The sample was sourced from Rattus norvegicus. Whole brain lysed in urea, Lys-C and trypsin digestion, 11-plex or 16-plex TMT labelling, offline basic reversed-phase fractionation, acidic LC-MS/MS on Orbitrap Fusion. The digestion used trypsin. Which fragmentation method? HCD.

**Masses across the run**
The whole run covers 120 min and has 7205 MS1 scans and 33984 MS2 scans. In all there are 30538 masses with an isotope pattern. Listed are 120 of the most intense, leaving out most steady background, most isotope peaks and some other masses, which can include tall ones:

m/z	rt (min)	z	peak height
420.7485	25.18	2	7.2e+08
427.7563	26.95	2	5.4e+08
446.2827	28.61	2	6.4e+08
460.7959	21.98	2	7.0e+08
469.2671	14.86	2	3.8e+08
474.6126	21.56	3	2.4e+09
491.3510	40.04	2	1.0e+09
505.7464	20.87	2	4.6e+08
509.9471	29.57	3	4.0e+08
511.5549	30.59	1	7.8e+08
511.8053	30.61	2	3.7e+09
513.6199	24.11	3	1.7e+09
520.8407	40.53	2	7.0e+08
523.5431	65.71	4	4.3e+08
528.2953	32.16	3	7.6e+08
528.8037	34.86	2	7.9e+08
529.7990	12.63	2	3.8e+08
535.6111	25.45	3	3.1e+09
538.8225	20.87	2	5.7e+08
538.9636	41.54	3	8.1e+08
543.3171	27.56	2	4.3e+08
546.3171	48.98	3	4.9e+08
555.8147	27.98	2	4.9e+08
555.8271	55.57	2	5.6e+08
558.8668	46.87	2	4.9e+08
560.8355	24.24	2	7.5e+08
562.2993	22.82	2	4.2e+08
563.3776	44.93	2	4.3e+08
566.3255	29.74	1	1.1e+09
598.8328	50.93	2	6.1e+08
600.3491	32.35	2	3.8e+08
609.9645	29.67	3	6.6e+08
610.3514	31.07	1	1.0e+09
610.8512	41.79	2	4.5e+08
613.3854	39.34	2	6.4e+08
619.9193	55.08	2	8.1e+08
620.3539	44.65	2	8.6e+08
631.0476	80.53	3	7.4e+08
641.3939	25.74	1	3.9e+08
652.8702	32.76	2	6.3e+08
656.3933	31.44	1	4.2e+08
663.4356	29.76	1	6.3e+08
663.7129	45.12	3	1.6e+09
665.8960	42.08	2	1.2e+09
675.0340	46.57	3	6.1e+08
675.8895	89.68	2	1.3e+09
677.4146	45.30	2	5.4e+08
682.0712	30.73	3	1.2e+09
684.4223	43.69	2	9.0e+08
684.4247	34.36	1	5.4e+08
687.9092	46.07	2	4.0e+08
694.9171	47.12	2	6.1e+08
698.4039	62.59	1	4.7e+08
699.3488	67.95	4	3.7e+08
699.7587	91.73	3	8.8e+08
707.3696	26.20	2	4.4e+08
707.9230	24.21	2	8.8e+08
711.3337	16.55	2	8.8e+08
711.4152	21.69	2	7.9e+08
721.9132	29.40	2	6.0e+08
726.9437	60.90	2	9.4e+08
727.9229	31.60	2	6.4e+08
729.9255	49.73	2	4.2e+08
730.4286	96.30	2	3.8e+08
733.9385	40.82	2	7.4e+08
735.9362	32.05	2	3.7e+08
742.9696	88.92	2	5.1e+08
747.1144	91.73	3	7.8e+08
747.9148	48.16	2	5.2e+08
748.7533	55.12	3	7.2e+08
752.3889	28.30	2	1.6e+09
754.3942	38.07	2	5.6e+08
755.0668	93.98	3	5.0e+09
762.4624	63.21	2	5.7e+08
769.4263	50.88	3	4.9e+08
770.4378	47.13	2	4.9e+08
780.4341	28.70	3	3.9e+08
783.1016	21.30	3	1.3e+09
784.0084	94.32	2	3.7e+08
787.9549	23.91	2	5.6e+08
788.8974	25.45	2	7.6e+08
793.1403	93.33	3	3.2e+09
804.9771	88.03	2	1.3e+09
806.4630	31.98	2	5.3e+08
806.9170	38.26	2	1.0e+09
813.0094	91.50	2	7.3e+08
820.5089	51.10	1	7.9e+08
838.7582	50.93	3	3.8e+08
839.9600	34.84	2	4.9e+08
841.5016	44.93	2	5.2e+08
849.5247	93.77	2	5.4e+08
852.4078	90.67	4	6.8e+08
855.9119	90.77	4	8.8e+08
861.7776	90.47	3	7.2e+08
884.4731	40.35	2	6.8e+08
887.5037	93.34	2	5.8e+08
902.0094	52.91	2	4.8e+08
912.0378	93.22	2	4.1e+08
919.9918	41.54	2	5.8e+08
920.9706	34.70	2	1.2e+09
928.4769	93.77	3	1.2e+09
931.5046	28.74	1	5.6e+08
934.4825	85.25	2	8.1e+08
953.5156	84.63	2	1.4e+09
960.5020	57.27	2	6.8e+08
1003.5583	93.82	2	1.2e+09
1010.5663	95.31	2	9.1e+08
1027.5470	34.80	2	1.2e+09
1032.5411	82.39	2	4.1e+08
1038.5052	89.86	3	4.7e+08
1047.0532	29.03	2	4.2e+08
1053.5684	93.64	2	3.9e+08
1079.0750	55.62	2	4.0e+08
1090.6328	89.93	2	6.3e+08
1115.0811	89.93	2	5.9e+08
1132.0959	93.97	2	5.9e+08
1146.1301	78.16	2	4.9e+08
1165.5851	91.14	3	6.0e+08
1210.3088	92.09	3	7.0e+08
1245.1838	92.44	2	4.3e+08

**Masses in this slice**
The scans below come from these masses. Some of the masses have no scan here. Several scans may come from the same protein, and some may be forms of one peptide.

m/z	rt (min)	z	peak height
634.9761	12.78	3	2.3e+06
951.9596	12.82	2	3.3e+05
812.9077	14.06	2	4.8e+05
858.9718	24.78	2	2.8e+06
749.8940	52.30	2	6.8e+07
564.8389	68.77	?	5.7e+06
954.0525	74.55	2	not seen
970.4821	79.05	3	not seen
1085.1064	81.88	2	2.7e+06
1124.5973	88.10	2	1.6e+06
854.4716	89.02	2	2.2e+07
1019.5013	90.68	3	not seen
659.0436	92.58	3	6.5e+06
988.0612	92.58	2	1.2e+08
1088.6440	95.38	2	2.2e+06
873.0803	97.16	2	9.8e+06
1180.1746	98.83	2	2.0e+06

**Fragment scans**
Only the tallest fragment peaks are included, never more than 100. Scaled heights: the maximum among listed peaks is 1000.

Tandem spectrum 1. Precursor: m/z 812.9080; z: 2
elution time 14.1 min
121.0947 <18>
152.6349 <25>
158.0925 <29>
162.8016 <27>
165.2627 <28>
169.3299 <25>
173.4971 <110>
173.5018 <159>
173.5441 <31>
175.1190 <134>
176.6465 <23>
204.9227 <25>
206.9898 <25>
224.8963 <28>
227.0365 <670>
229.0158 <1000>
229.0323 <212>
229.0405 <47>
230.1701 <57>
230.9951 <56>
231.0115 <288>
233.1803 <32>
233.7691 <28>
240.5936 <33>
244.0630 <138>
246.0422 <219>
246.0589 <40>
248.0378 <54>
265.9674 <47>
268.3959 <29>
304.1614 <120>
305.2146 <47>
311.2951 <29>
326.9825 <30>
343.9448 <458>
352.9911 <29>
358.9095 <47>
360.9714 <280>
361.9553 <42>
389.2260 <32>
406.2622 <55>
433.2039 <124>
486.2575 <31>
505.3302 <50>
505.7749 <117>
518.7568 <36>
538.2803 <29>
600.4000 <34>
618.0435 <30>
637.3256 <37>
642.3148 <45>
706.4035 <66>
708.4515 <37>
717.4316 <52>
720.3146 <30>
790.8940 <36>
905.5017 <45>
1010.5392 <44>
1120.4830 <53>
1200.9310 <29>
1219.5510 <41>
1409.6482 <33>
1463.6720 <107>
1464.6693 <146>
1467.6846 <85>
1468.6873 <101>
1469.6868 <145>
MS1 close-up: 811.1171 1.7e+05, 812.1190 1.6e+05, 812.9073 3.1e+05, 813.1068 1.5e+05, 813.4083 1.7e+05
Shortlist:
1. [TMTpro]-TVSNAQTADEER	0.90
What each peak is:
175.1190 y1 +R
304.1614 y2 +E
433.2039 y3 +E
720.3146 y6 +TAD
1120.4830 y10
1219.5510 y11 +V
406.2622 b1 +[TMTpro]-T
505.3302 b2 +V
706.4035 b4 +SN
905.5017 b6 +AQ
158.0925 y1-NH3
305.2146 intact tag

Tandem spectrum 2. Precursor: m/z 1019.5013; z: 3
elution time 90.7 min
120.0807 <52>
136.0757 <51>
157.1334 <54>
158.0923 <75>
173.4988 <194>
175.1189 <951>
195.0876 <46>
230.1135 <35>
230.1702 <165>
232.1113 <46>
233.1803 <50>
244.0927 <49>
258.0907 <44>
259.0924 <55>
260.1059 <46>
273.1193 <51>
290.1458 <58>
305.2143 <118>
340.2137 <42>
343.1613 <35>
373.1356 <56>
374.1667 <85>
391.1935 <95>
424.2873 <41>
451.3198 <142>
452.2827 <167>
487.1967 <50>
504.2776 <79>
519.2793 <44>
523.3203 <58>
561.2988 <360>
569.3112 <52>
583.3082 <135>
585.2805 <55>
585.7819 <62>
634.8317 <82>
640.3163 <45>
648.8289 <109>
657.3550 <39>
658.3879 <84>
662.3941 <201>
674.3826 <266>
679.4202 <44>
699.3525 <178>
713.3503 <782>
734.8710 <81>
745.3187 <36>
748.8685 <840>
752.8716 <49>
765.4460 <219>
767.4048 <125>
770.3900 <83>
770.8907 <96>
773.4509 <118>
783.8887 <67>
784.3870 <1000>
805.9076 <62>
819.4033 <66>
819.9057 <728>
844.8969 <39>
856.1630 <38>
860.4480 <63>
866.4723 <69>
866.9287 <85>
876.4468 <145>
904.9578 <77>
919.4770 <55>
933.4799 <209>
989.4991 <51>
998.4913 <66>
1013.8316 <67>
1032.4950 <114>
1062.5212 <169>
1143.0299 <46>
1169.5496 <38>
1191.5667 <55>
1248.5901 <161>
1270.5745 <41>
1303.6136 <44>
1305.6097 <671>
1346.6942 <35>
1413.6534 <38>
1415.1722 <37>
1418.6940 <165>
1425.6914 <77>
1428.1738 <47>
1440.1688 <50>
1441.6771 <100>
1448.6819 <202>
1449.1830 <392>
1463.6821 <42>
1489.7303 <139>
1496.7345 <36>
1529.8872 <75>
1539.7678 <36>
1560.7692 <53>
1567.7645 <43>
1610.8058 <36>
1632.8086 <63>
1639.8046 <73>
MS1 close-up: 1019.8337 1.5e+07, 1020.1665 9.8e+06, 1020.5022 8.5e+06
Shortlist:
1. [TMTpro]-FARPC[Carbamidomethyl]TQMEAAAIGGEEC[Carbamidomethyl]VLGLTDR	0.99
What each peak is:
175.1189 y1 +R
290.1458 y2 +D
391.1935 y3 +T
504.2776 y4 +L
561.2988 y5 +G
674.3826 y6 +L
773.4509 y7 +V
933.4799 y8 +C[Carbamidomethyl]
1062.5212 y9 +E
1191.5667 y10 +E
1248.5901 y11 +G
1305.6097 y12 +G
1418.6940 y13 +I
1489.7303 y14 +A
1560.7692 y15 +A
452.2827 b1 +[TMTpro]-F
523.3203 b2 +A
679.4202 b3 +R
340.2137 b3^2+
519.2793 b6^2+ +PC[Carbamidomethyl]T
583.3082 b7^2+ +Q
648.8289 b8^2+ +M
1425.6914 b9 +E
713.3503 b9^2+
1496.7345 b10 +A
748.8685 b10^2+
1567.7645 b11 +A
784.3870 b11^2+
819.9057 b12^2+ +A
876.4468 b13^2+ +I
904.9578 b14^2+ +G
158.0923 y1-NH3
273.1193 y2-NH3
374.1667 y3-NH3
657.3550 y6-NH3
662.3941 b3-NH3
919.4770 b5-NH3
640.3163 b8-NH3^2+
424.2873 a1
1539.7678 a11
1013.8316 parent-NH3^3+
230.1135 internal TQ
232.1113 internal QM-CO
244.0927 internal GGE
258.0907 internal PC[Carbamidomethyl]
259.0924 internal EE
260.1059 internal QM
343.1613 internal EAAA
373.1356 internal GGEE
487.1967 internal PC[Carbamidomethyl]TQ
120.0807 immonium F
305.2143 intact tag

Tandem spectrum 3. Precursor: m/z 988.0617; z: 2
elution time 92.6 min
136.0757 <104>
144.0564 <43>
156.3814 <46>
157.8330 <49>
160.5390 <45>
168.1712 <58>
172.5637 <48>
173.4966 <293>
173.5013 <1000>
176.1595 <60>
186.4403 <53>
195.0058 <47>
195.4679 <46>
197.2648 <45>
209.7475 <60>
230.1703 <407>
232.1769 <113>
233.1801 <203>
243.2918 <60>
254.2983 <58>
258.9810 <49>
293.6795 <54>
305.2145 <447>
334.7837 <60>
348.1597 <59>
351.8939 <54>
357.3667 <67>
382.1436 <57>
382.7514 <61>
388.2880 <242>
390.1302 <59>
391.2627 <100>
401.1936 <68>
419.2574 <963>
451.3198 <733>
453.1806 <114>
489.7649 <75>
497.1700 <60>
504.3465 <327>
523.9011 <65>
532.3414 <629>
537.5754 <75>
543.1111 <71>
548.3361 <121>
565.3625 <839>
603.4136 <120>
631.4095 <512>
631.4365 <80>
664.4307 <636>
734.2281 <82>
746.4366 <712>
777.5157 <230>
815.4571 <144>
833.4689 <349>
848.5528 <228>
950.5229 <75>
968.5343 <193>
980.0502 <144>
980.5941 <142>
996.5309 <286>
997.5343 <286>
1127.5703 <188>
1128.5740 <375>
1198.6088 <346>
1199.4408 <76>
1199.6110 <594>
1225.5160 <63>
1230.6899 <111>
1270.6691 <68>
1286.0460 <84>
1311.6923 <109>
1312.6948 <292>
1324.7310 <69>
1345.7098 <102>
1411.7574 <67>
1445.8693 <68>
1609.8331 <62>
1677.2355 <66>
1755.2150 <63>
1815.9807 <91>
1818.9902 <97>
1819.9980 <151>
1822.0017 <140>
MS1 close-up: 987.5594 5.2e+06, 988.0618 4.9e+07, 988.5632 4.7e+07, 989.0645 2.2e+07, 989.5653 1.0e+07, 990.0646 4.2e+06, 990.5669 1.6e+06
Shortlist:
1. [TMTpro]-NLVDSYMAIVNK[TMTpro]	0.99
What each peak is:
451.3198 y1 +K[TMTpro]
565.3625 y2 +N
664.4307 y3 +V
777.5157 y4 +I
848.5528 y5 +A
419.2574 b1 +[TMTpro]-N
532.3414 b2 +L
631.4095 b3 +V
746.4366 b4 +D
833.4689 b5 +S
996.5309 b6 +Y
1127.5703 b7 +M
1198.6088 b8 +A
1311.6923 b9 +I
548.3361 y2-NH3
815.4571 b5-H2O
391.2627 a1
504.3465 a2
603.4136 a3
968.5343 a6
382.1436 internal SYM
453.1806 internal SYMA
497.1700 internal DSYM
136.0757 immonium Y
305.2145 intact tag
997.5343 b6 isotope

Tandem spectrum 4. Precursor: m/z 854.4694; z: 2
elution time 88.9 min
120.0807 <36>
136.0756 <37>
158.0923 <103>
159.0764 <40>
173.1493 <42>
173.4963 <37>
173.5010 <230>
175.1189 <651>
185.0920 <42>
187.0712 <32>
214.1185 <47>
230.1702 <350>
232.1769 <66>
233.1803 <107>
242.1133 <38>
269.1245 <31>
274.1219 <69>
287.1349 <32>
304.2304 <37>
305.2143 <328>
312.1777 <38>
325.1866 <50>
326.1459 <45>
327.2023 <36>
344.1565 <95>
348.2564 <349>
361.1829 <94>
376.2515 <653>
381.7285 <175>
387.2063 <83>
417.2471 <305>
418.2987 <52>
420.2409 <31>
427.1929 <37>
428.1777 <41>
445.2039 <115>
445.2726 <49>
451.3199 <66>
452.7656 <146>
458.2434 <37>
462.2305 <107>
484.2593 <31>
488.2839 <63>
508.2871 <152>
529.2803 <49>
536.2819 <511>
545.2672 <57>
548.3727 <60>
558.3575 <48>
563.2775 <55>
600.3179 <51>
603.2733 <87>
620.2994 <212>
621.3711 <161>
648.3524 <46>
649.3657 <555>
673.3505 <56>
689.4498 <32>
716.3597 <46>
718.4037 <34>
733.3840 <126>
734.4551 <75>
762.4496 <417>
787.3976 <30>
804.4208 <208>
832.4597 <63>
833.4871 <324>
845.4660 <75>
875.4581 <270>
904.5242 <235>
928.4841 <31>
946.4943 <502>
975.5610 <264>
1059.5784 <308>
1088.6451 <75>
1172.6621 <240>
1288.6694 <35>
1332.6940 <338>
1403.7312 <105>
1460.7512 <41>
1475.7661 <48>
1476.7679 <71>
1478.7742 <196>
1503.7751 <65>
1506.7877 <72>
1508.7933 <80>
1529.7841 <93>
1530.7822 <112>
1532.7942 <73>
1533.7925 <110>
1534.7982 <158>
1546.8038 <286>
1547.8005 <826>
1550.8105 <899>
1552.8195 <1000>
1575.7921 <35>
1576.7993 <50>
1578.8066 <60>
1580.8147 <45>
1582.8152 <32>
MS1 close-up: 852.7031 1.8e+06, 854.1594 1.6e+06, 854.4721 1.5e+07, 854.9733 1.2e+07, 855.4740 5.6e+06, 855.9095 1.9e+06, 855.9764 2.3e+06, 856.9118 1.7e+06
Shortlist:
1. [TMTpro]-AC[Carbamidomethyl]LLAAALGTTGER	0.99
What each peak is:
175.1189 y1 +R
361.1829 y3 +GE
462.2305 y4 +T
563.2775 y5 +T
620.2994 y6 +G
733.3840 y7 +L
804.4208 y8 +A
875.4581 y9 +A
946.4943 y10 +A
1059.5784 y11 +L
1172.6621 y12 +L
1332.6940 y13 +C[Carbamidomethyl]
376.2515 b1 +[TMTpro]-A
536.2819 b2 +C[Carbamidomethyl]
649.3657 b3 +L
762.4496 b4 +L
833.4871 b5 +A
904.5242 b6 +A
975.5610 b7 +A
1088.6451 b8 +L
158.0923 y1-NH3
287.1349 y2-NH3
344.1565 y3-NH3
445.2039 y4-NH3
545.2672 y5-H2O
603.2733 y6-NH3
716.3597 y7-NH3
787.3976 y8-NH3
928.4841 y10-H2O
348.2564 a1
508.2871 a2
621.3711 a3
734.4551 a4
845.4660 parent-H2O^2+
159.0764 internal GT
187.0712 internal GE
214.1185 internal AAA
274.1219 internal C[Carbamidomethyl]L
327.2023 internal LAAA
387.2063 internal C[Carbamidomethyl]LL
458.2434 internal C[Carbamidomethyl]LLA
305.2143 intact tag

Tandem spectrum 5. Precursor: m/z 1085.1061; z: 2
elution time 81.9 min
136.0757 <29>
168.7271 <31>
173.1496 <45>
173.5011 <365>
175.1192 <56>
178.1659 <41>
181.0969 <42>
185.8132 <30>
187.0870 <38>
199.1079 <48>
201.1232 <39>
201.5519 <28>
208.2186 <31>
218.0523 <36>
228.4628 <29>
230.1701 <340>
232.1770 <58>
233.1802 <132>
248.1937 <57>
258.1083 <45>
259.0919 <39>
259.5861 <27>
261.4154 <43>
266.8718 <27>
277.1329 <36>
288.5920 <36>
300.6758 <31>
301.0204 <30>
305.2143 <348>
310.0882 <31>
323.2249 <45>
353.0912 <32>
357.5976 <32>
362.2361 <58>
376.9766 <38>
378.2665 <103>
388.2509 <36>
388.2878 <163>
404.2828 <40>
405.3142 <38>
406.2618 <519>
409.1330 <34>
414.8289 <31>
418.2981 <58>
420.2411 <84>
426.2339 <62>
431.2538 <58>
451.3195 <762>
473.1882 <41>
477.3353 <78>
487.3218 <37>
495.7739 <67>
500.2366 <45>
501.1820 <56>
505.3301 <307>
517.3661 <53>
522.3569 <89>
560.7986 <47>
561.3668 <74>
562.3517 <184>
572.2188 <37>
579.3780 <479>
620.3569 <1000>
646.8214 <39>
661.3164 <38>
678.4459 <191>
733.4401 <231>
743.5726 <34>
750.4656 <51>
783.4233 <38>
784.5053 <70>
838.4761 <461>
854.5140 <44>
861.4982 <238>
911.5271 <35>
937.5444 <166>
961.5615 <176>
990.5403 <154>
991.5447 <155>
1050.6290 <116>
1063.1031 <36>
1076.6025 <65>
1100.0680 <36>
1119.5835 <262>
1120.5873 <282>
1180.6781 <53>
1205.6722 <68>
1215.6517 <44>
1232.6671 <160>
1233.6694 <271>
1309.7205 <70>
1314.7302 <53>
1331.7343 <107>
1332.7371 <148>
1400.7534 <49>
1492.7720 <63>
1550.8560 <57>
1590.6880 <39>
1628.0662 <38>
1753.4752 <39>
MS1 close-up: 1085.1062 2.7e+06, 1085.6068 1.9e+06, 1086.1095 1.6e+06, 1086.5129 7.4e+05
Shortlist:
1. [TMTpro]-TVDLQEELVC[Carbamidomethyl]VQK[TMTpro]	0.99
What each peak is:
451.3195 y1 +K[TMTpro]
579.3780 y2 +Q
678.4459 y3 +V
838.4761 y4 +C[Carbamidomethyl]
937.5444 y5 +V
1050.6290 y6 +L
406.2618 b1 +[TMTpro]-T
505.3301 b2 +V
620.3569 b3 +D
733.4401 b4 +L
861.4982 b5 +Q
990.5403 b6 +E
1119.5835 b7 +E
1232.6671 b8 +L
1331.7343 b9 +V
561.3668 y2-H2O
562.3517 y2-NH3
487.3218 b2-H2O
1215.6517 b8-NH3
378.2665 a1
477.3353 a2
1076.6025 parent-NH3^2+
258.1083 internal QE
259.0919 internal EE
500.2366 internal LQEE
305.2143 intact tag
991.5447 b6 isotope
1120.5873 b7 isotope
1332.7371 b9 isotope

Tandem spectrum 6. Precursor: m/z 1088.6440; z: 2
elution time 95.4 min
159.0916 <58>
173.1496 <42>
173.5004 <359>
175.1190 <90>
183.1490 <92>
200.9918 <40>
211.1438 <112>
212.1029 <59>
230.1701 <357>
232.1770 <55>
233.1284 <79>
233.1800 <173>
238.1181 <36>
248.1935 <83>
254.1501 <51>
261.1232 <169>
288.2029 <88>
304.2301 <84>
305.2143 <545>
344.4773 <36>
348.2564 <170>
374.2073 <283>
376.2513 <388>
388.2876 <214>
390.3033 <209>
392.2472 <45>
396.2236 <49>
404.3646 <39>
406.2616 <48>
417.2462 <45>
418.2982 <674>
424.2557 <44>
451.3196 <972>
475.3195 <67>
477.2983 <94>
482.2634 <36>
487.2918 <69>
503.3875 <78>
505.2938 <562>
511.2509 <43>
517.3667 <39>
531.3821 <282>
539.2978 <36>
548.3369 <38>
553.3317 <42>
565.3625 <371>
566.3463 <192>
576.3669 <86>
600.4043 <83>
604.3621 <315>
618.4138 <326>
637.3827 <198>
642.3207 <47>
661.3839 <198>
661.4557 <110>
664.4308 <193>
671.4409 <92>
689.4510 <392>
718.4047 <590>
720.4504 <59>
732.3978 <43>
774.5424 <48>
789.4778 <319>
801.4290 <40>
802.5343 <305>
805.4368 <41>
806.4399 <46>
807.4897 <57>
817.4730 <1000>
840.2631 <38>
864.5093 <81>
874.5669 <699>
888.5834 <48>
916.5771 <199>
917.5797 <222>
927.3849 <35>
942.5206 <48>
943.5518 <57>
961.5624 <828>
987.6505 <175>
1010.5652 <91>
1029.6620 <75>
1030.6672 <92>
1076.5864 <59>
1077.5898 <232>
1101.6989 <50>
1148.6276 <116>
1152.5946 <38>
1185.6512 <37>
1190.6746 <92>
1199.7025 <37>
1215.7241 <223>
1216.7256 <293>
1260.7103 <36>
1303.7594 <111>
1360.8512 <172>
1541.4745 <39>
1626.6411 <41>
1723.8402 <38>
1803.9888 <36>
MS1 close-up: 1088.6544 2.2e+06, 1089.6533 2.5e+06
Shortlist:
1. [TMTpro]-LLSAINLADPGGLADK[TMTpro]	0.99
What each peak is:
451.3196 y1 +K[TMTpro]
566.3463 y2 +D
637.3827 y3 +A
807.4897 y5 +GL
864.5093 y6 +G
961.5624 y7 +P
1076.5864 y8 +D
1260.7103 y10 +LA
418.2982 b1 +[TMTpro]-L
531.3821 b2 +L
618.4138 b3 +S
689.4510 b4 +A
802.5343 b5 +I
916.5771 b6 +N
1029.6620 b7 +L
1215.7241 b9 +AD
548.3369 y2-H2O
789.4778 y5-H2O
943.5518 y7-H2O
600.4043 b3-H2O
671.4409 b4-H2O
390.3033 a1
503.3875 a2
661.4557 a4
774.5424 a5
888.5834 a6
212.1029 internal PGG
396.2236 internal PGGLA
511.2509 internal PGGLAD
305.2143 intact tag
917.5797 b6 isotope
1030.6672 b7 isotope
1216.7256 b9 isotope

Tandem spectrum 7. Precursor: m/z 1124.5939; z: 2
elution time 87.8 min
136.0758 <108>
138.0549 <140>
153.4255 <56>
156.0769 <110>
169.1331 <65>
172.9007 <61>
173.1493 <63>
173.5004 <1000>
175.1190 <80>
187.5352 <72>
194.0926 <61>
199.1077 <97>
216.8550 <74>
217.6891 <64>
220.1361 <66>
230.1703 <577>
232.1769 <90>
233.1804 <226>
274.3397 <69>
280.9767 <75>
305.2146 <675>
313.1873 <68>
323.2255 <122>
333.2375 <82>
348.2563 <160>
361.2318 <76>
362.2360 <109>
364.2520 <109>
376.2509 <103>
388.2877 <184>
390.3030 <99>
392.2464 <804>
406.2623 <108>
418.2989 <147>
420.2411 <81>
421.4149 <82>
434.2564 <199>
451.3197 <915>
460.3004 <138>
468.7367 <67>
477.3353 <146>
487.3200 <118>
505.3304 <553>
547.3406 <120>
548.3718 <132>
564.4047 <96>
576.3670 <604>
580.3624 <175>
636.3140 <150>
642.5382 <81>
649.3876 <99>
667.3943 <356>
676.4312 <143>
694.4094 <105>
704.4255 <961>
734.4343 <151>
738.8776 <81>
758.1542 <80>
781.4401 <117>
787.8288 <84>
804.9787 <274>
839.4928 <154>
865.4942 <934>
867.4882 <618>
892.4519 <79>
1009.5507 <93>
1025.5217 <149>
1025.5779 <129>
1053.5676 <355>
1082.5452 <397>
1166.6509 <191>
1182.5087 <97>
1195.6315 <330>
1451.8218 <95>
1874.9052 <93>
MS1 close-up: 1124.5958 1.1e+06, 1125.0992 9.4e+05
Shortlist:
1. [TMTpro]-SIAQYWLGC[Carbamidomethyl]PTSEK[TMTpro]	0.99
What each peak is:
451.3197 y1 +K[TMTpro]
580.3624 y2 +E
667.3943 y3 +S
865.4942 y5 +PT
1025.5217 y6 +C[Carbamidomethyl]
1082.5452 y7 +G
1195.6315 y8 +L
392.2464 b1 +[TMTpro]-S
505.3304 b2 +I
576.3670 b3 +A
704.4255 b4 +Q
867.4882 b5 +Y
1053.5676 b6 +W
1166.6509 b7 +L
649.3876 y3-H2O
487.3200 b2-H2O
364.2520 a1
477.3353 a2
548.3718 a3
676.4312 a4
839.4928 a5
1025.5779 a6
199.1077 internal PT
313.1873 internal IAQ
136.0758 immonium Y
305.2146 intact tag

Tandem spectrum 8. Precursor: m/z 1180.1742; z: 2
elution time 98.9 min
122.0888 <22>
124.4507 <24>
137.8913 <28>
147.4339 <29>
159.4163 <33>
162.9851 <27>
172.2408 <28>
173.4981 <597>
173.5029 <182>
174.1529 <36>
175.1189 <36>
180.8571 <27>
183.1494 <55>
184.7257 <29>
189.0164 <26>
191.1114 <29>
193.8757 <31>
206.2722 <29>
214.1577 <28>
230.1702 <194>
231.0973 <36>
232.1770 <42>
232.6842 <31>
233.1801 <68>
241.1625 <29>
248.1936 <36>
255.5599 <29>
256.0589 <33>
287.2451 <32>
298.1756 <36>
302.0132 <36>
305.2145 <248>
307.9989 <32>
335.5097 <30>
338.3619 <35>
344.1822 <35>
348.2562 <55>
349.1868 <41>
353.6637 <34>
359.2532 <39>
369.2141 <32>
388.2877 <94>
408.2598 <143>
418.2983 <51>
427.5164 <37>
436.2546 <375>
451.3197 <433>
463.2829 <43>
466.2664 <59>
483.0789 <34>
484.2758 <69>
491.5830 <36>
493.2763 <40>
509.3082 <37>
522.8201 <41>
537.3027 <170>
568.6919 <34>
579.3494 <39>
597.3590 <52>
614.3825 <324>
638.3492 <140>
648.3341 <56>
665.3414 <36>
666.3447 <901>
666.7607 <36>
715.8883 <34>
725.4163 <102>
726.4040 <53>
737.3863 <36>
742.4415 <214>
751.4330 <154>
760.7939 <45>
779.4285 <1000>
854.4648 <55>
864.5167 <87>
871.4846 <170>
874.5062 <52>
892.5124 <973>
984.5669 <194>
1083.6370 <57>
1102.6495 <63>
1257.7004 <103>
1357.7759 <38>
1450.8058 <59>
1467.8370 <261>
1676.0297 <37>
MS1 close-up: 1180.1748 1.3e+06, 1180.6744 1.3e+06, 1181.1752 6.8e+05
Shortlist:
1. [TMTpro]-MTELLPLSSVLEQYK[TMTpro]	0.99
What each peak is:
451.3197 y1 +K[TMTpro]
614.3825 y2 +Y
742.4415 y3 +Q
871.4846 y4 +E
984.5669 y5 +L
1083.6370 y6 +V
1257.7004 y8 +SS
1467.8370 y10 +PL
436.2546 b1 +[TMTpro]-M
537.3027 b2 +T
666.3447 b3 +E
779.4285 b4 +L
892.5124 b5 +L
1102.6495 b7 +PL
597.3590 y2-NH3
725.4163 y3-NH3
854.4648 y4-NH3
1450.8058 y10-NH3
648.3341 b3-H2O
874.5062 b5-H2O
1357.7759 b10-H2O
408.2598 a1
509.3082 a2
638.3492 a3
751.4330 a4
864.5167 a5
231.0973 internal TE
298.1756 internal PLS
344.1822 internal TEL
484.2758 internal PLSSV
305.2145 intact tag

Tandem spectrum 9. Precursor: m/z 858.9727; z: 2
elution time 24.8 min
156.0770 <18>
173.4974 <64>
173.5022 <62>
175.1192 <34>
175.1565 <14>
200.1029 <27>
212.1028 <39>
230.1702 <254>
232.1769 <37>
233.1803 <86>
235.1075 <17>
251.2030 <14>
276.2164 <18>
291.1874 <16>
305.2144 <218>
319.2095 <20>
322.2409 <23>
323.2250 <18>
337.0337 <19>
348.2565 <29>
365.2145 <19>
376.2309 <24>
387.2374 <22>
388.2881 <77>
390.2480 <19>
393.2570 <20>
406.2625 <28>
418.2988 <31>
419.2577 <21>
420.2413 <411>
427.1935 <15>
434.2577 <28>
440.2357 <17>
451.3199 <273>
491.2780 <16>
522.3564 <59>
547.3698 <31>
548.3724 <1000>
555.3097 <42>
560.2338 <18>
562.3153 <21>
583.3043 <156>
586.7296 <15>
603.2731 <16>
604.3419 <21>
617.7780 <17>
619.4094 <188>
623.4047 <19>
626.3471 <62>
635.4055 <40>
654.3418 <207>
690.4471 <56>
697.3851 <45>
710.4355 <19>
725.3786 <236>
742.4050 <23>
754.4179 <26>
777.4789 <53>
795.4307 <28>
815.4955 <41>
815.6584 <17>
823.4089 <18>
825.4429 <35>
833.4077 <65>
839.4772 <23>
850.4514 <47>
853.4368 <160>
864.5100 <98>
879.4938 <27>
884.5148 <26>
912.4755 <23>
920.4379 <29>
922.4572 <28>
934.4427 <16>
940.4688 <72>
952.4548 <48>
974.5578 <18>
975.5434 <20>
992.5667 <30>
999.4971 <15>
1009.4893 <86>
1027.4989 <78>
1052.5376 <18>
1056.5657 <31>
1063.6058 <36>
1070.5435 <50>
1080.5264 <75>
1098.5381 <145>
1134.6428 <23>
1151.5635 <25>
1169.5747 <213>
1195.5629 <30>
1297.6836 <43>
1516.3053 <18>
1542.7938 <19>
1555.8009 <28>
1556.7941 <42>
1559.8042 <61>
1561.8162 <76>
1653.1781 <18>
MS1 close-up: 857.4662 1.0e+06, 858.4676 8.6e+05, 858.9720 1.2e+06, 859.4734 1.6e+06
Shortlist:
1. [TMTpro]-DYAAQSSAAPK[TMTpro]	0.99
What each peak is:
451.3199 y1 +K[TMTpro]
548.3724 y2 +P
619.4094 y3 +A
690.4471 y4 +A
777.4789 y5 +S
864.5100 y6 +S
992.5667 y7 +Q
1063.6058 y8 +A
1134.6428 y9 +A
420.2413 b1 +[TMTpro]-D
583.3043 b2 +Y
654.3418 b3 +A
725.3786 b4 +A
853.4368 b5 +Q
940.4688 b6 +S
1027.4989 b7 +S
1098.5381 b8 +A
1169.5747 b9 +A
974.5578 y7-H2O
975.5434 y7-NH3
922.4572 b6-H2O
1009.4893 b7-H2O
1080.5264 b8-H2O
1151.5635 b9-H2O
555.3097 a2
626.3471 a3
697.3851 a4
825.4429 a5
912.4755 a6
1070.5435 a8
200.1029 internal AQ
235.1075 internal YA
305.2144 intact tag

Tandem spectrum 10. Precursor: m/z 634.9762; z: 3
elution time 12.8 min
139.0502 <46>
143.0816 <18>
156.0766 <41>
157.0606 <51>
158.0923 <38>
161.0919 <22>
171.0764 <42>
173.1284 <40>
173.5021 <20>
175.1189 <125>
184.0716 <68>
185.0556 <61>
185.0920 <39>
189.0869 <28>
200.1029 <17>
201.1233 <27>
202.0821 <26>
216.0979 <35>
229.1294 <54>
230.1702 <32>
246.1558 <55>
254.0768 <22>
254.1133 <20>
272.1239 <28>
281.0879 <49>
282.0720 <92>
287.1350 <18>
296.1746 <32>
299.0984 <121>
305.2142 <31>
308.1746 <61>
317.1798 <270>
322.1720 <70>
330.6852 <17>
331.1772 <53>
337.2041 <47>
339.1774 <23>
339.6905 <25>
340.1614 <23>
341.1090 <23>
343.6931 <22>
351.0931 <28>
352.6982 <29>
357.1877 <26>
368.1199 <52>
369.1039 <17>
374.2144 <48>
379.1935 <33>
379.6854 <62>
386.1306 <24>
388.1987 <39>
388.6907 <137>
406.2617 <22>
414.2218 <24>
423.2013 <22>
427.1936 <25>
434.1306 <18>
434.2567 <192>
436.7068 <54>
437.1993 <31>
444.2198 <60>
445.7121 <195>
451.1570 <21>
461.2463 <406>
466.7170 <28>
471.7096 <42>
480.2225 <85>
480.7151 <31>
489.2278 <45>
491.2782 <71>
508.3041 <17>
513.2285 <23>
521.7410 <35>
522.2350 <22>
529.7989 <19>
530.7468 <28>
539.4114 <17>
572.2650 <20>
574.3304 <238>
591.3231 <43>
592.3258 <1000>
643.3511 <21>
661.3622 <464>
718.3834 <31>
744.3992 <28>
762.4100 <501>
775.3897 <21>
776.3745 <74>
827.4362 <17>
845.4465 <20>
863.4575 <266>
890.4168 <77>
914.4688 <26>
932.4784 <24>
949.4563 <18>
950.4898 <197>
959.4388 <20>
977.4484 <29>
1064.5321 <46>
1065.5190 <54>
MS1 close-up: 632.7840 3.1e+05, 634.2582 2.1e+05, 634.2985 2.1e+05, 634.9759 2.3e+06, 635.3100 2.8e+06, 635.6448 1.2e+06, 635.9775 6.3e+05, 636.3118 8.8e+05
Shortlist:
1. [TMTpro]-EGM[Oxidation]SNNSTTSISQAR	0.99
What each peak is:
175.1189 y1 +R
246.1558 y2 +A
374.2144 y3 +Q
461.2463 y4 +S
574.3304 y5 +I
661.3622 y6 +S
762.4100 y7 +T
863.4575 y8 +T
950.4898 y9 +S
1064.5321 y10 +N
434.2567 b1 +[TMTpro]-E
491.2782 b2 +G
158.0923 y1-NH3
229.1294 y2-NH3
357.1877 y3-NH3
444.2198 y4-NH3
643.3511 y6-H2O
744.3992 y7-H2O
845.4465 y8-H2O
932.4784 y9-H2O
775.3897 b5-CH4SO
406.2617 a1
161.0919 internal ST-CO
171.0764 internal ST-H2O
173.1284 internal SI-CO
184.0716 internal SN-H2O
189.0869 internal ST
200.1029 internal QA
201.1233 internal SI
202.0821 internal SN
216.0979 internal SQ
287.1350 internal SQA
305.2142 intact tag

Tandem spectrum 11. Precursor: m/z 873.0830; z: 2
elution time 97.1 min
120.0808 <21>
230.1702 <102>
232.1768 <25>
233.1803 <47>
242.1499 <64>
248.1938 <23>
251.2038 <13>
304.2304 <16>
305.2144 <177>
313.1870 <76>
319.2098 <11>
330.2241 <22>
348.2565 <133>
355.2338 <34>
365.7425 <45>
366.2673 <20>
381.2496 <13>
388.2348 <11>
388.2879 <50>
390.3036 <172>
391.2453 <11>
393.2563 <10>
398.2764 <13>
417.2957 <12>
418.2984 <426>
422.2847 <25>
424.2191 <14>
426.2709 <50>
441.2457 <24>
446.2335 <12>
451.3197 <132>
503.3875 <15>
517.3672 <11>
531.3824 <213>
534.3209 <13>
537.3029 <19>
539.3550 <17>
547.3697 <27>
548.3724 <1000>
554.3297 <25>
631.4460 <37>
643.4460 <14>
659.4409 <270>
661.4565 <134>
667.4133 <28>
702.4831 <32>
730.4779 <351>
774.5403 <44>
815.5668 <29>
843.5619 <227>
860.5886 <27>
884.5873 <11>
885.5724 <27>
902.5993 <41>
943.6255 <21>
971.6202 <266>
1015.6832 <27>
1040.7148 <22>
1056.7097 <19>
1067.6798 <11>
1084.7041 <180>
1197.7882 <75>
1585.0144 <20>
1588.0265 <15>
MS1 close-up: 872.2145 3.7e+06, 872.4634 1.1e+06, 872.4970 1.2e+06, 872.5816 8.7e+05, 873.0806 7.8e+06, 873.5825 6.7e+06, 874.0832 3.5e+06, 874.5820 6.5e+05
Shortlist:
1. [TMTpro]-ILQAIQLLPK[TMTpro]	0.99
What each peak is:
451.3197 y1 +K[TMTpro]
548.3724 y2 +P
661.4565 y3 +L
774.5403 y4 +L
902.5993 y5 +Q
1015.6832 y6 +I
418.2984 b1 +[TMTpro]-I
531.3824 b2 +L
659.4409 b3 +Q
730.4779 b4 +A
843.5619 b5 +I
971.6202 b6 +Q
1084.7041 b7 +L
1197.7882 b8 +L
643.4460 y3-H2O
885.5724 y5-NH3
1067.6798 b7-NH3
390.3036 a1
503.3875 a2
631.4460 a3
702.4831 a4
815.5668 a5
943.6255 a6
1056.7097 a7
242.1499 internal LQ
313.1870 internal LQA
355.2338 internal IQL
426.2709 internal LQAI
441.2457 internal QAIQ
305.2144 intact tag

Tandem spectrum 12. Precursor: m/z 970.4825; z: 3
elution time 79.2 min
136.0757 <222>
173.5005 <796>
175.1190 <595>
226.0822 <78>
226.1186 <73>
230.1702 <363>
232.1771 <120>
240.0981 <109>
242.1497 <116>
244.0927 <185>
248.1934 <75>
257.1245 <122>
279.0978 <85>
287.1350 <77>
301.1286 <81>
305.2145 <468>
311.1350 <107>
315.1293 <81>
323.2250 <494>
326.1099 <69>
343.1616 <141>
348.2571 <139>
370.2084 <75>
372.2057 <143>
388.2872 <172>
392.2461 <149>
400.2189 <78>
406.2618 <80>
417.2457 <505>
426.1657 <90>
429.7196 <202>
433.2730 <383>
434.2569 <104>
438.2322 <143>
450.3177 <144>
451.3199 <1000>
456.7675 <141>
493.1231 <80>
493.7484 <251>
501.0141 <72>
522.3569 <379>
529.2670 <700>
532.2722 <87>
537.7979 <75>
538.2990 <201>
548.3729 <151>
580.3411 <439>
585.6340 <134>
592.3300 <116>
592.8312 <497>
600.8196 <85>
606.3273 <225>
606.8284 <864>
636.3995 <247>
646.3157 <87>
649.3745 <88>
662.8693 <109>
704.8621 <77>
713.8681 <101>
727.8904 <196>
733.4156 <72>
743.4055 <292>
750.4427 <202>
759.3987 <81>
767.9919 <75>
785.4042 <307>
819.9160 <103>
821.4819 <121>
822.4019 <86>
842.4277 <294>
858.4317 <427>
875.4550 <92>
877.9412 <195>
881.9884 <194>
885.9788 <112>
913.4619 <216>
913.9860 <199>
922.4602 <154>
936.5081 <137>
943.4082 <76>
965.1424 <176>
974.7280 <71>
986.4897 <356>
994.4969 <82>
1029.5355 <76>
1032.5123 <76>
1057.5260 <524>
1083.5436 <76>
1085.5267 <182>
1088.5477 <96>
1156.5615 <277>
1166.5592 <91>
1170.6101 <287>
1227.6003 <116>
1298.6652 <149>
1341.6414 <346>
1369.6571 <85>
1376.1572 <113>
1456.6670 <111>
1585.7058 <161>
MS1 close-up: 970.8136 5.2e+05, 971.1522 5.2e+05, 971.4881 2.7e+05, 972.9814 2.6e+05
Shortlist:
1. [TMTpro]-QFYDQALQQAVM[Oxidation]DDDANNAK[TMTpro]	0.99
What each peak is:
451.3199 y1 +K[TMTpro]
522.3569 y2 +A
636.3995 y3 +N
750.4427 y4 +N
821.4819 y5 +A
936.5081 y6 +D
1166.5592 y8 +DD
433.2730 b1 +[TMTpro]-Q
580.3411 b2 +F
743.4055 b3 +Y
858.4317 b4 +D
986.4897 b5 +Q
1057.5260 b6 +A
1170.6101 b7 +L
1298.6652 b8 +Q
733.4156 y4-NH3
1029.5355 a6
315.1293 internal DQA
370.2084 internal LQQ
426.1657 internal FYD
493.1231 internal M[Oxidation]DDD
136.0757 immonium Y
305.2145 intact tag

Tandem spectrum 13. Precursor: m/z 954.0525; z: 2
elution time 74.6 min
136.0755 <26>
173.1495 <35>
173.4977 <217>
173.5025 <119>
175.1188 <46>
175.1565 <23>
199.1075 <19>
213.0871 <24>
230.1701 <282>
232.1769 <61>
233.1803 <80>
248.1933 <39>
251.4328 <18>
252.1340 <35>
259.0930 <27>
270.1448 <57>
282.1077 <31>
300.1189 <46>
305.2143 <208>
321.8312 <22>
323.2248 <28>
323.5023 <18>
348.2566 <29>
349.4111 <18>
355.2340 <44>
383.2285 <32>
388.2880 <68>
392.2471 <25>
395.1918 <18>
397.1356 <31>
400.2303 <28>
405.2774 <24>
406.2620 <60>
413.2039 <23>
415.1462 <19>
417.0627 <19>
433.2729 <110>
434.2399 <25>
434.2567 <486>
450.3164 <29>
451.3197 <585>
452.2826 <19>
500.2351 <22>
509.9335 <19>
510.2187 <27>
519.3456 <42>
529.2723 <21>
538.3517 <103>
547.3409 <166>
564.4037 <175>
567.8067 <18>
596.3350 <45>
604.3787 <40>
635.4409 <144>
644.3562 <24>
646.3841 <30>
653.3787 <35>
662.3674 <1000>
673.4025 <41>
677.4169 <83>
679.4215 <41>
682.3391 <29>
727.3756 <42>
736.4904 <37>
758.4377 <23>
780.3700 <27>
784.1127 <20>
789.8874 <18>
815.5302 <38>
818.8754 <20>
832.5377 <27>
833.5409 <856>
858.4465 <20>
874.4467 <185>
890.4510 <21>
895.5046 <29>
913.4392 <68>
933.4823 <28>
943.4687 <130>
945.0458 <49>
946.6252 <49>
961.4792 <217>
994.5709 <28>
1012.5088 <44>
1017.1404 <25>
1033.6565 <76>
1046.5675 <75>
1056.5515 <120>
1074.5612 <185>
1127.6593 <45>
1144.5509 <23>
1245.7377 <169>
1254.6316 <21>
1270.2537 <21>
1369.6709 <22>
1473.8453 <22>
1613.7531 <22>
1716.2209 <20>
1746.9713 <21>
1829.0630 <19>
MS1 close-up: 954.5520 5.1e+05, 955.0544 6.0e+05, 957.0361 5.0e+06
Shortlist:
1. [TMTpro]-EIDPDSIPTAIK[TMTpro]	0.99
What each peak is:
451.3197 y1 +K[TMTpro]
564.4037 y2 +I
635.4409 y3 +A
736.4904 y4 +T
833.5409 y5 +P
946.6252 y6 +I
1033.6565 y7 +S
1245.7377 y9 +PD
1473.8453 y11 +ID
434.2567 b1 +[TMTpro]-E
547.3409 b2 +I
662.3674 b3 +D
874.4467 b5 +PD
961.4792 b6 +S
1074.5612 b7 +I
815.5302 y5-H2O
644.3562 b3-H2O
943.4687 b6-H2O
1056.5515 b7-H2O
406.2620 a1
519.3456 a2
933.4823 a6
1046.5675 a7
945.0458 parent-H2O^2+
199.1075 internal PT
213.0871 internal DP
252.1340 internal PTA-H2O
270.1448 internal PTA
282.1077 internal PDS-H2O
300.1189 internal PDS
383.2285 internal IPTA
413.2039 internal PDSI
415.1462 internal DPDS
305.2143 intact tag

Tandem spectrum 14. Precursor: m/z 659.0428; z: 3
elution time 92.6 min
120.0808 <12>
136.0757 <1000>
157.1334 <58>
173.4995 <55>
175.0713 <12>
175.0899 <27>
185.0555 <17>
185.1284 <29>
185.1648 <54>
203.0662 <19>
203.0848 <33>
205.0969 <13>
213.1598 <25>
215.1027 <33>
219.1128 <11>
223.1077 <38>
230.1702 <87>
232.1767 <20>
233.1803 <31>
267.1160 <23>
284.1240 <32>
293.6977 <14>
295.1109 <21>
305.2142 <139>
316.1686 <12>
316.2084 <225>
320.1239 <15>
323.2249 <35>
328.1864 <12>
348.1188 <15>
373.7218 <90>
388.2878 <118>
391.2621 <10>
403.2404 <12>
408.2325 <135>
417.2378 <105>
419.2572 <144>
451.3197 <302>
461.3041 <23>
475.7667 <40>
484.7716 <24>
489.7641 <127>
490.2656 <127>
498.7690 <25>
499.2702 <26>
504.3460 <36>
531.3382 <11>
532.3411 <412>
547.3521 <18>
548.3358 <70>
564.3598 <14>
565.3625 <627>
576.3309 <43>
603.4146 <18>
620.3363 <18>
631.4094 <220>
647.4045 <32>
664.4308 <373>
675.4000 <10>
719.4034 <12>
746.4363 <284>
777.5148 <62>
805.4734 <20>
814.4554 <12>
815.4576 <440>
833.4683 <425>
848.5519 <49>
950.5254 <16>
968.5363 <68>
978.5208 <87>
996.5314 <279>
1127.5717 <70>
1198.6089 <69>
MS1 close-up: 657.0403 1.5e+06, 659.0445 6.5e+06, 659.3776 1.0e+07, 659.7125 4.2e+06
Same neutral mass as scan 3, in a different charge state and at about the same time. Shared peaks include that scan's b6, b7, b8, y1, y2, y3, y4 and y5.
Shortlist:
1. [TMTpro]-NLVDSYMAIVNK[TMTpro]	0.99
What each peak is:
451.3197 y1 +K[TMTpro]
565.3625 y2 +N
664.4308 y3 +V
777.5148 y4 +I
848.5519 y5 +A
419.2572 b1 +[TMTpro]-N
532.3411 b2 +L
631.4094 b3 +V
746.4363 b4 +D
833.4683 b5 +S
996.5314 b6 +Y
1127.5717 b7 +M
1198.6089 b8 +A
547.3521 y2-H2O
548.3358 y2-NH3
647.4045 y3-NH3
815.4576 b5-H2O
978.5208 b6-H2O
391.2621 a1
504.3460 a2
603.4146 a3
805.4734 a5
968.5363 a6
157.1334 internal AI-CO
175.0713 internal DS-CO
175.0899 internal MA-CO
185.0555 internal DS-H2O
185.1284 internal AI
185.1648 internal LV-CO
203.0662 internal DS
203.0848 internal MA
213.1598 internal LV
215.1027 internal VD
267.1160 internal YM-CO
295.1109 internal YM
316.1686 internal MAI
328.1864 internal LVD
136.0757 immonium Y
305.2142 intact tag

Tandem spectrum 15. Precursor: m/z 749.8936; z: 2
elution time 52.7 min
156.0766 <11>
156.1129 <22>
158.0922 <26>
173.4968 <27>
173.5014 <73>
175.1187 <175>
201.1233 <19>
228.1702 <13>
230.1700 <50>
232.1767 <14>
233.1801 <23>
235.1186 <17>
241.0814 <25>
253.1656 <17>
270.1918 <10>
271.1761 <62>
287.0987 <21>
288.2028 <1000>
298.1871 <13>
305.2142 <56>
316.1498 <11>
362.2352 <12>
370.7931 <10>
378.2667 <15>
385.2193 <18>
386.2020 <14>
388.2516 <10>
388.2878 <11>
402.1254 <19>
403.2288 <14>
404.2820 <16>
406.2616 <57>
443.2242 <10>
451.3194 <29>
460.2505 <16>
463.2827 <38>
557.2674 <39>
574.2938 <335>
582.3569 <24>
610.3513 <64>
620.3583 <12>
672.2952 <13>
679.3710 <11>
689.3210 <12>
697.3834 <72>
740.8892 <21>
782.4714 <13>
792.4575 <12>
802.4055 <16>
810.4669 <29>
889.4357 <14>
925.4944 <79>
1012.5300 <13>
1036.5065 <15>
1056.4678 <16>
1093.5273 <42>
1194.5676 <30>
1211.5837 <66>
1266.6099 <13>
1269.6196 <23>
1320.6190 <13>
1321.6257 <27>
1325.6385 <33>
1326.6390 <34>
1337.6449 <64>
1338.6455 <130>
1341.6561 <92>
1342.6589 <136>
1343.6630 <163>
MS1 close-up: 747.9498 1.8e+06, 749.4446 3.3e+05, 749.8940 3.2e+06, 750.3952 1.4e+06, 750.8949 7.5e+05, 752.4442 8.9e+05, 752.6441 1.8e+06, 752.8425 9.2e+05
Shortlist:
1. [TMTpro]-TGFSLDNGDLR	0.99
What each peak is:
175.1187 y1 +R
288.2028 y2 +L
403.2288 y3 +D
460.2505 y4 +G
574.2938 y5 +N
689.3210 y6 +D
802.4055 y7 +L
889.4357 y8 +S
1036.5065 y9 +F
1093.5273 y10 +G
406.2616 b1 +[TMTpro]-T
463.2827 b2 +G
610.3513 b3 +F
697.3834 b4 +S
810.4669 b5 +L
925.4944 b6 +D
1211.5837 b9 +NGD
158.0922 y1-NH3
270.1918 y2-H2O
271.1761 y2-NH3
385.2193 y3-H2O
386.2020 y3-NH3
443.2242 y4-NH3
557.2674 y5-NH3
672.2952 y6-NH3
679.3710 b4-H2O
792.4575 b5-H2O
1194.5676 b9-NH3
378.2667 a1
582.3569 a3
782.4714 a5
740.8892 parent-H2O^2+
201.1233 internal SL
287.0987 internal DNG
316.1498 internal SLD
402.1254 internal DNGD
305.2142 intact tag

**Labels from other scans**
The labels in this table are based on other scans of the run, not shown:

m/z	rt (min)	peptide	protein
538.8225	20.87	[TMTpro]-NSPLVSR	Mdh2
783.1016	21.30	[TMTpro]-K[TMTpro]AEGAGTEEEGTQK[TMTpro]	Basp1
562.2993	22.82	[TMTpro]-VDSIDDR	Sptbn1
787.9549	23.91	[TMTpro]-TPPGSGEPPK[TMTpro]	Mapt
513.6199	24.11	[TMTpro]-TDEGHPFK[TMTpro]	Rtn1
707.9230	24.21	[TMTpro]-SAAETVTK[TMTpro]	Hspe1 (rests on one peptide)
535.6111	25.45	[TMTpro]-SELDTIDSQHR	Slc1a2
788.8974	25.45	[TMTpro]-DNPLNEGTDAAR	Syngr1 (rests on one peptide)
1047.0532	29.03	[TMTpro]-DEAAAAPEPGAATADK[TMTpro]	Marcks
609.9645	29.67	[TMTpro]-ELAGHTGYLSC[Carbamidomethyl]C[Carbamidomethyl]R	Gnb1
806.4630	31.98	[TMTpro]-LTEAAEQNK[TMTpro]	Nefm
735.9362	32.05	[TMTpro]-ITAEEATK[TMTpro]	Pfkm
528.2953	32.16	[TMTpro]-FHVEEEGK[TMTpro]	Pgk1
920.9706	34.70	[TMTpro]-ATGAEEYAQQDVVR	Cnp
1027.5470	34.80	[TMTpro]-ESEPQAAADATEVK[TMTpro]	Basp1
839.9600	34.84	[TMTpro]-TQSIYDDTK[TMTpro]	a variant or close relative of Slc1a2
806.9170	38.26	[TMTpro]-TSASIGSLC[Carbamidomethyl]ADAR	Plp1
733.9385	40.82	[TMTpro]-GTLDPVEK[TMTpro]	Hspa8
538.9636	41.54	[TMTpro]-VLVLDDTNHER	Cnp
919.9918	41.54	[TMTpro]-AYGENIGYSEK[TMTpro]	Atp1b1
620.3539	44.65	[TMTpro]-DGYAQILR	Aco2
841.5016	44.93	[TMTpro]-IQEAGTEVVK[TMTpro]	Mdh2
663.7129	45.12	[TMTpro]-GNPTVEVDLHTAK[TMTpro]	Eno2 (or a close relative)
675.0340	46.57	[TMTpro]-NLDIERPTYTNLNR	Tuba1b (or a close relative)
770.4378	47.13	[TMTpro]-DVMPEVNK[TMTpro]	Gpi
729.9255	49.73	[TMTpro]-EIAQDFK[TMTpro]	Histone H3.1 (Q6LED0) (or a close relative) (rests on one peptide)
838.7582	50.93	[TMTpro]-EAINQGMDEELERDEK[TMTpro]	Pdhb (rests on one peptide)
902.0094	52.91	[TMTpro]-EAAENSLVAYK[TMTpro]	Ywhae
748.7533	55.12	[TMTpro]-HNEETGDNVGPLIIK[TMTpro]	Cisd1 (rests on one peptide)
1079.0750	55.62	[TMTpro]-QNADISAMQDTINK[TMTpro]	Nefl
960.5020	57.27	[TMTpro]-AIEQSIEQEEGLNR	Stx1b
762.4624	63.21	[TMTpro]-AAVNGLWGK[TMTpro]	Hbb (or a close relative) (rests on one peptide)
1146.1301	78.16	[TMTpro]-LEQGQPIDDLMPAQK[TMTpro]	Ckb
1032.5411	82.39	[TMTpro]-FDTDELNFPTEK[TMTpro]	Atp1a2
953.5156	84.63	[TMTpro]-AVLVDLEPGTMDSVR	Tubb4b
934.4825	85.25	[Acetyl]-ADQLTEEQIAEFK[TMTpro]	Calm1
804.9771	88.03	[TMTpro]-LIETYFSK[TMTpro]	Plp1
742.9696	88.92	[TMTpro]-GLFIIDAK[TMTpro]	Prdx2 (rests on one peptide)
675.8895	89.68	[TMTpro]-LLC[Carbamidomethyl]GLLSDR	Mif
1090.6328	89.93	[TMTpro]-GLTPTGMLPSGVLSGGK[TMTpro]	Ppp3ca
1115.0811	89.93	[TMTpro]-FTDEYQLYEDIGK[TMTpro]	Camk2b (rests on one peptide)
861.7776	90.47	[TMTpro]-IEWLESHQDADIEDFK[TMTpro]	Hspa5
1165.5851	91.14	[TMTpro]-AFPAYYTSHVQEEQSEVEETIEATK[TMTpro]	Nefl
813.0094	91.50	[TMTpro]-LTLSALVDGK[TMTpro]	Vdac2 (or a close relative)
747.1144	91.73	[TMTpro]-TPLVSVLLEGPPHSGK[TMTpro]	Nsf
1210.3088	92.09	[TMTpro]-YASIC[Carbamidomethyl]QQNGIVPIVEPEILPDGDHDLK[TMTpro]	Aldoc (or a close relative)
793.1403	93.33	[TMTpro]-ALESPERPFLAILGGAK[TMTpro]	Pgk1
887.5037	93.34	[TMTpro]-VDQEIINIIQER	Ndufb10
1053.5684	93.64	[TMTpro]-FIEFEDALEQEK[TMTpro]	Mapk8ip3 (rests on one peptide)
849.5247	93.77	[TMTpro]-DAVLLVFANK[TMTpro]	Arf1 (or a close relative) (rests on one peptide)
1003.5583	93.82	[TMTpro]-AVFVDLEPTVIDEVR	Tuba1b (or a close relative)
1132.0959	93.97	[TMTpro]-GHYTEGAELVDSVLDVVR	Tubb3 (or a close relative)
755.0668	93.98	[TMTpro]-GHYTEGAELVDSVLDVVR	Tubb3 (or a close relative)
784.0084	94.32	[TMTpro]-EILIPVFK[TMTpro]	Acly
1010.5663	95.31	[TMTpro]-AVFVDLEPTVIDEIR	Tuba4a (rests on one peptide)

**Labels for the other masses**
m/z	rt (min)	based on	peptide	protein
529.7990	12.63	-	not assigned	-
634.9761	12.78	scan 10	[TMTpro]-EGM[Oxidation]SNNSTTSISQAR	Gng4
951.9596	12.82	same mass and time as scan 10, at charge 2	[TMTpro]-EGM[Oxidation]SNNSTTSISQAR	Gng4
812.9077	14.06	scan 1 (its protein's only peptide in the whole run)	[TMTpro]-TVSNAQTADEER	Mchr1 (rests on one peptide)
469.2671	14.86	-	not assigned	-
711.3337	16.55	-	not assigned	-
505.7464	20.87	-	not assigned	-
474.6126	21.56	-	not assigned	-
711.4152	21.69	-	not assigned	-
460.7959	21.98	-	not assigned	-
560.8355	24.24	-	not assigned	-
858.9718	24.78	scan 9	[TMTpro]-DYAAQSSAAPK[TMTpro]	Atp5f1b
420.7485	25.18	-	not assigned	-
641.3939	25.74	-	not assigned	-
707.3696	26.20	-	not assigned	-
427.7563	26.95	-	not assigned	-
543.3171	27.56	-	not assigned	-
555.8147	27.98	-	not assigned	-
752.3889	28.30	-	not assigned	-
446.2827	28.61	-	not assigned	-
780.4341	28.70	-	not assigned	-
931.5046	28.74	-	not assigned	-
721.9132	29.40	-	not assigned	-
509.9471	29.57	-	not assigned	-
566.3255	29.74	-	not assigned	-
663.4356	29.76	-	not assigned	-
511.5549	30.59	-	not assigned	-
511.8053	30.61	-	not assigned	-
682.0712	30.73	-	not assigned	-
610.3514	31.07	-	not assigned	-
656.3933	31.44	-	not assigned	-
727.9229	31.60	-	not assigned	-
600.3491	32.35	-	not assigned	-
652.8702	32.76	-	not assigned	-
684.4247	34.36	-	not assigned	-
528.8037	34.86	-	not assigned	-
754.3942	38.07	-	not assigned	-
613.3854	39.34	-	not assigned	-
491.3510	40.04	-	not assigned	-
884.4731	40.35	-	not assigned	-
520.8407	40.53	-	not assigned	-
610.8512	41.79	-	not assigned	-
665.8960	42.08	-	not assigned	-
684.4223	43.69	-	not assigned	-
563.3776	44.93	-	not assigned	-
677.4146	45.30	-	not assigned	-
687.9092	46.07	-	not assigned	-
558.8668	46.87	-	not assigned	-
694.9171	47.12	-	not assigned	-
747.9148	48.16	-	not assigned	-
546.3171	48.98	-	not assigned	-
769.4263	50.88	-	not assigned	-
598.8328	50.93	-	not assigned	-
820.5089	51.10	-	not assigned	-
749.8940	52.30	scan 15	[TMTpro]-TGFSLDNGDLR	Nsfl1c
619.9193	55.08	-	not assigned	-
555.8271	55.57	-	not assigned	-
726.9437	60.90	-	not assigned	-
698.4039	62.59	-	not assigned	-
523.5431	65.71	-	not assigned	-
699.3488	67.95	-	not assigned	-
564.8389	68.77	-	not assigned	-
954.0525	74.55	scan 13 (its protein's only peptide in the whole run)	[TMTpro]-EIDPDSIPTAIK[TMTpro]	Rsrc1 (rests on one peptide)
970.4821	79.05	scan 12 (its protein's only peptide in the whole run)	[TMTpro]-QFYDQALQQAVM[Oxidation]DDDANNAK[TMTpro]	Cd81 (rests on one peptide)
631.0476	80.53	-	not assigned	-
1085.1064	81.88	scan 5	[TMTpro]-TVDLQEELVC[Carbamidomethyl]VQK[TMTpro]	Golgb1
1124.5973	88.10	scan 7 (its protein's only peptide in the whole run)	[TMTpro]-SIAQYWLGC[Carbamidomethyl]PTSEK[TMTpro]	Vtn (rests on one peptide)
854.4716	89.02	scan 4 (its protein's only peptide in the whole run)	[TMTpro]-AC[Carbamidomethyl]LLAAALGTTGER	Kbtbd11 (rests on one peptide)
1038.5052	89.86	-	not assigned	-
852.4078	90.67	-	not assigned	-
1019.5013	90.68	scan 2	[TMTpro]-FARPC[Carbamidomethyl]TQMEAAAIGGEEC[Carbamidomethyl]VLGLTDR	Ikbkap
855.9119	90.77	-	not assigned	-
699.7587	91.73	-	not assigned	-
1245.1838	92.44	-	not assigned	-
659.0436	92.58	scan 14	[TMTpro]-NLVDSYMAIVNK[TMTpro]	Dnm1
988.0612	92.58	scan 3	[TMTpro]-NLVDSYMAIVNK[TMTpro]	Dnm1
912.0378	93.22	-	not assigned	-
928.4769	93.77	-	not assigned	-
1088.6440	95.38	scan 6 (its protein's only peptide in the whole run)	[TMTpro]-LLSAINLADPGGLADK[TMTpro]	Atg2a (rests on one peptide)
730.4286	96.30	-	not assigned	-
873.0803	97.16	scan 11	[TMTpro]-ILQAIQLLPK[TMTpro]	Anks1b (or a close relative)
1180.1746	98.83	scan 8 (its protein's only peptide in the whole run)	[TMTpro]-MTELLPLSSVLEQYK[TMTpro]	Olfm2 (rests on one peptide)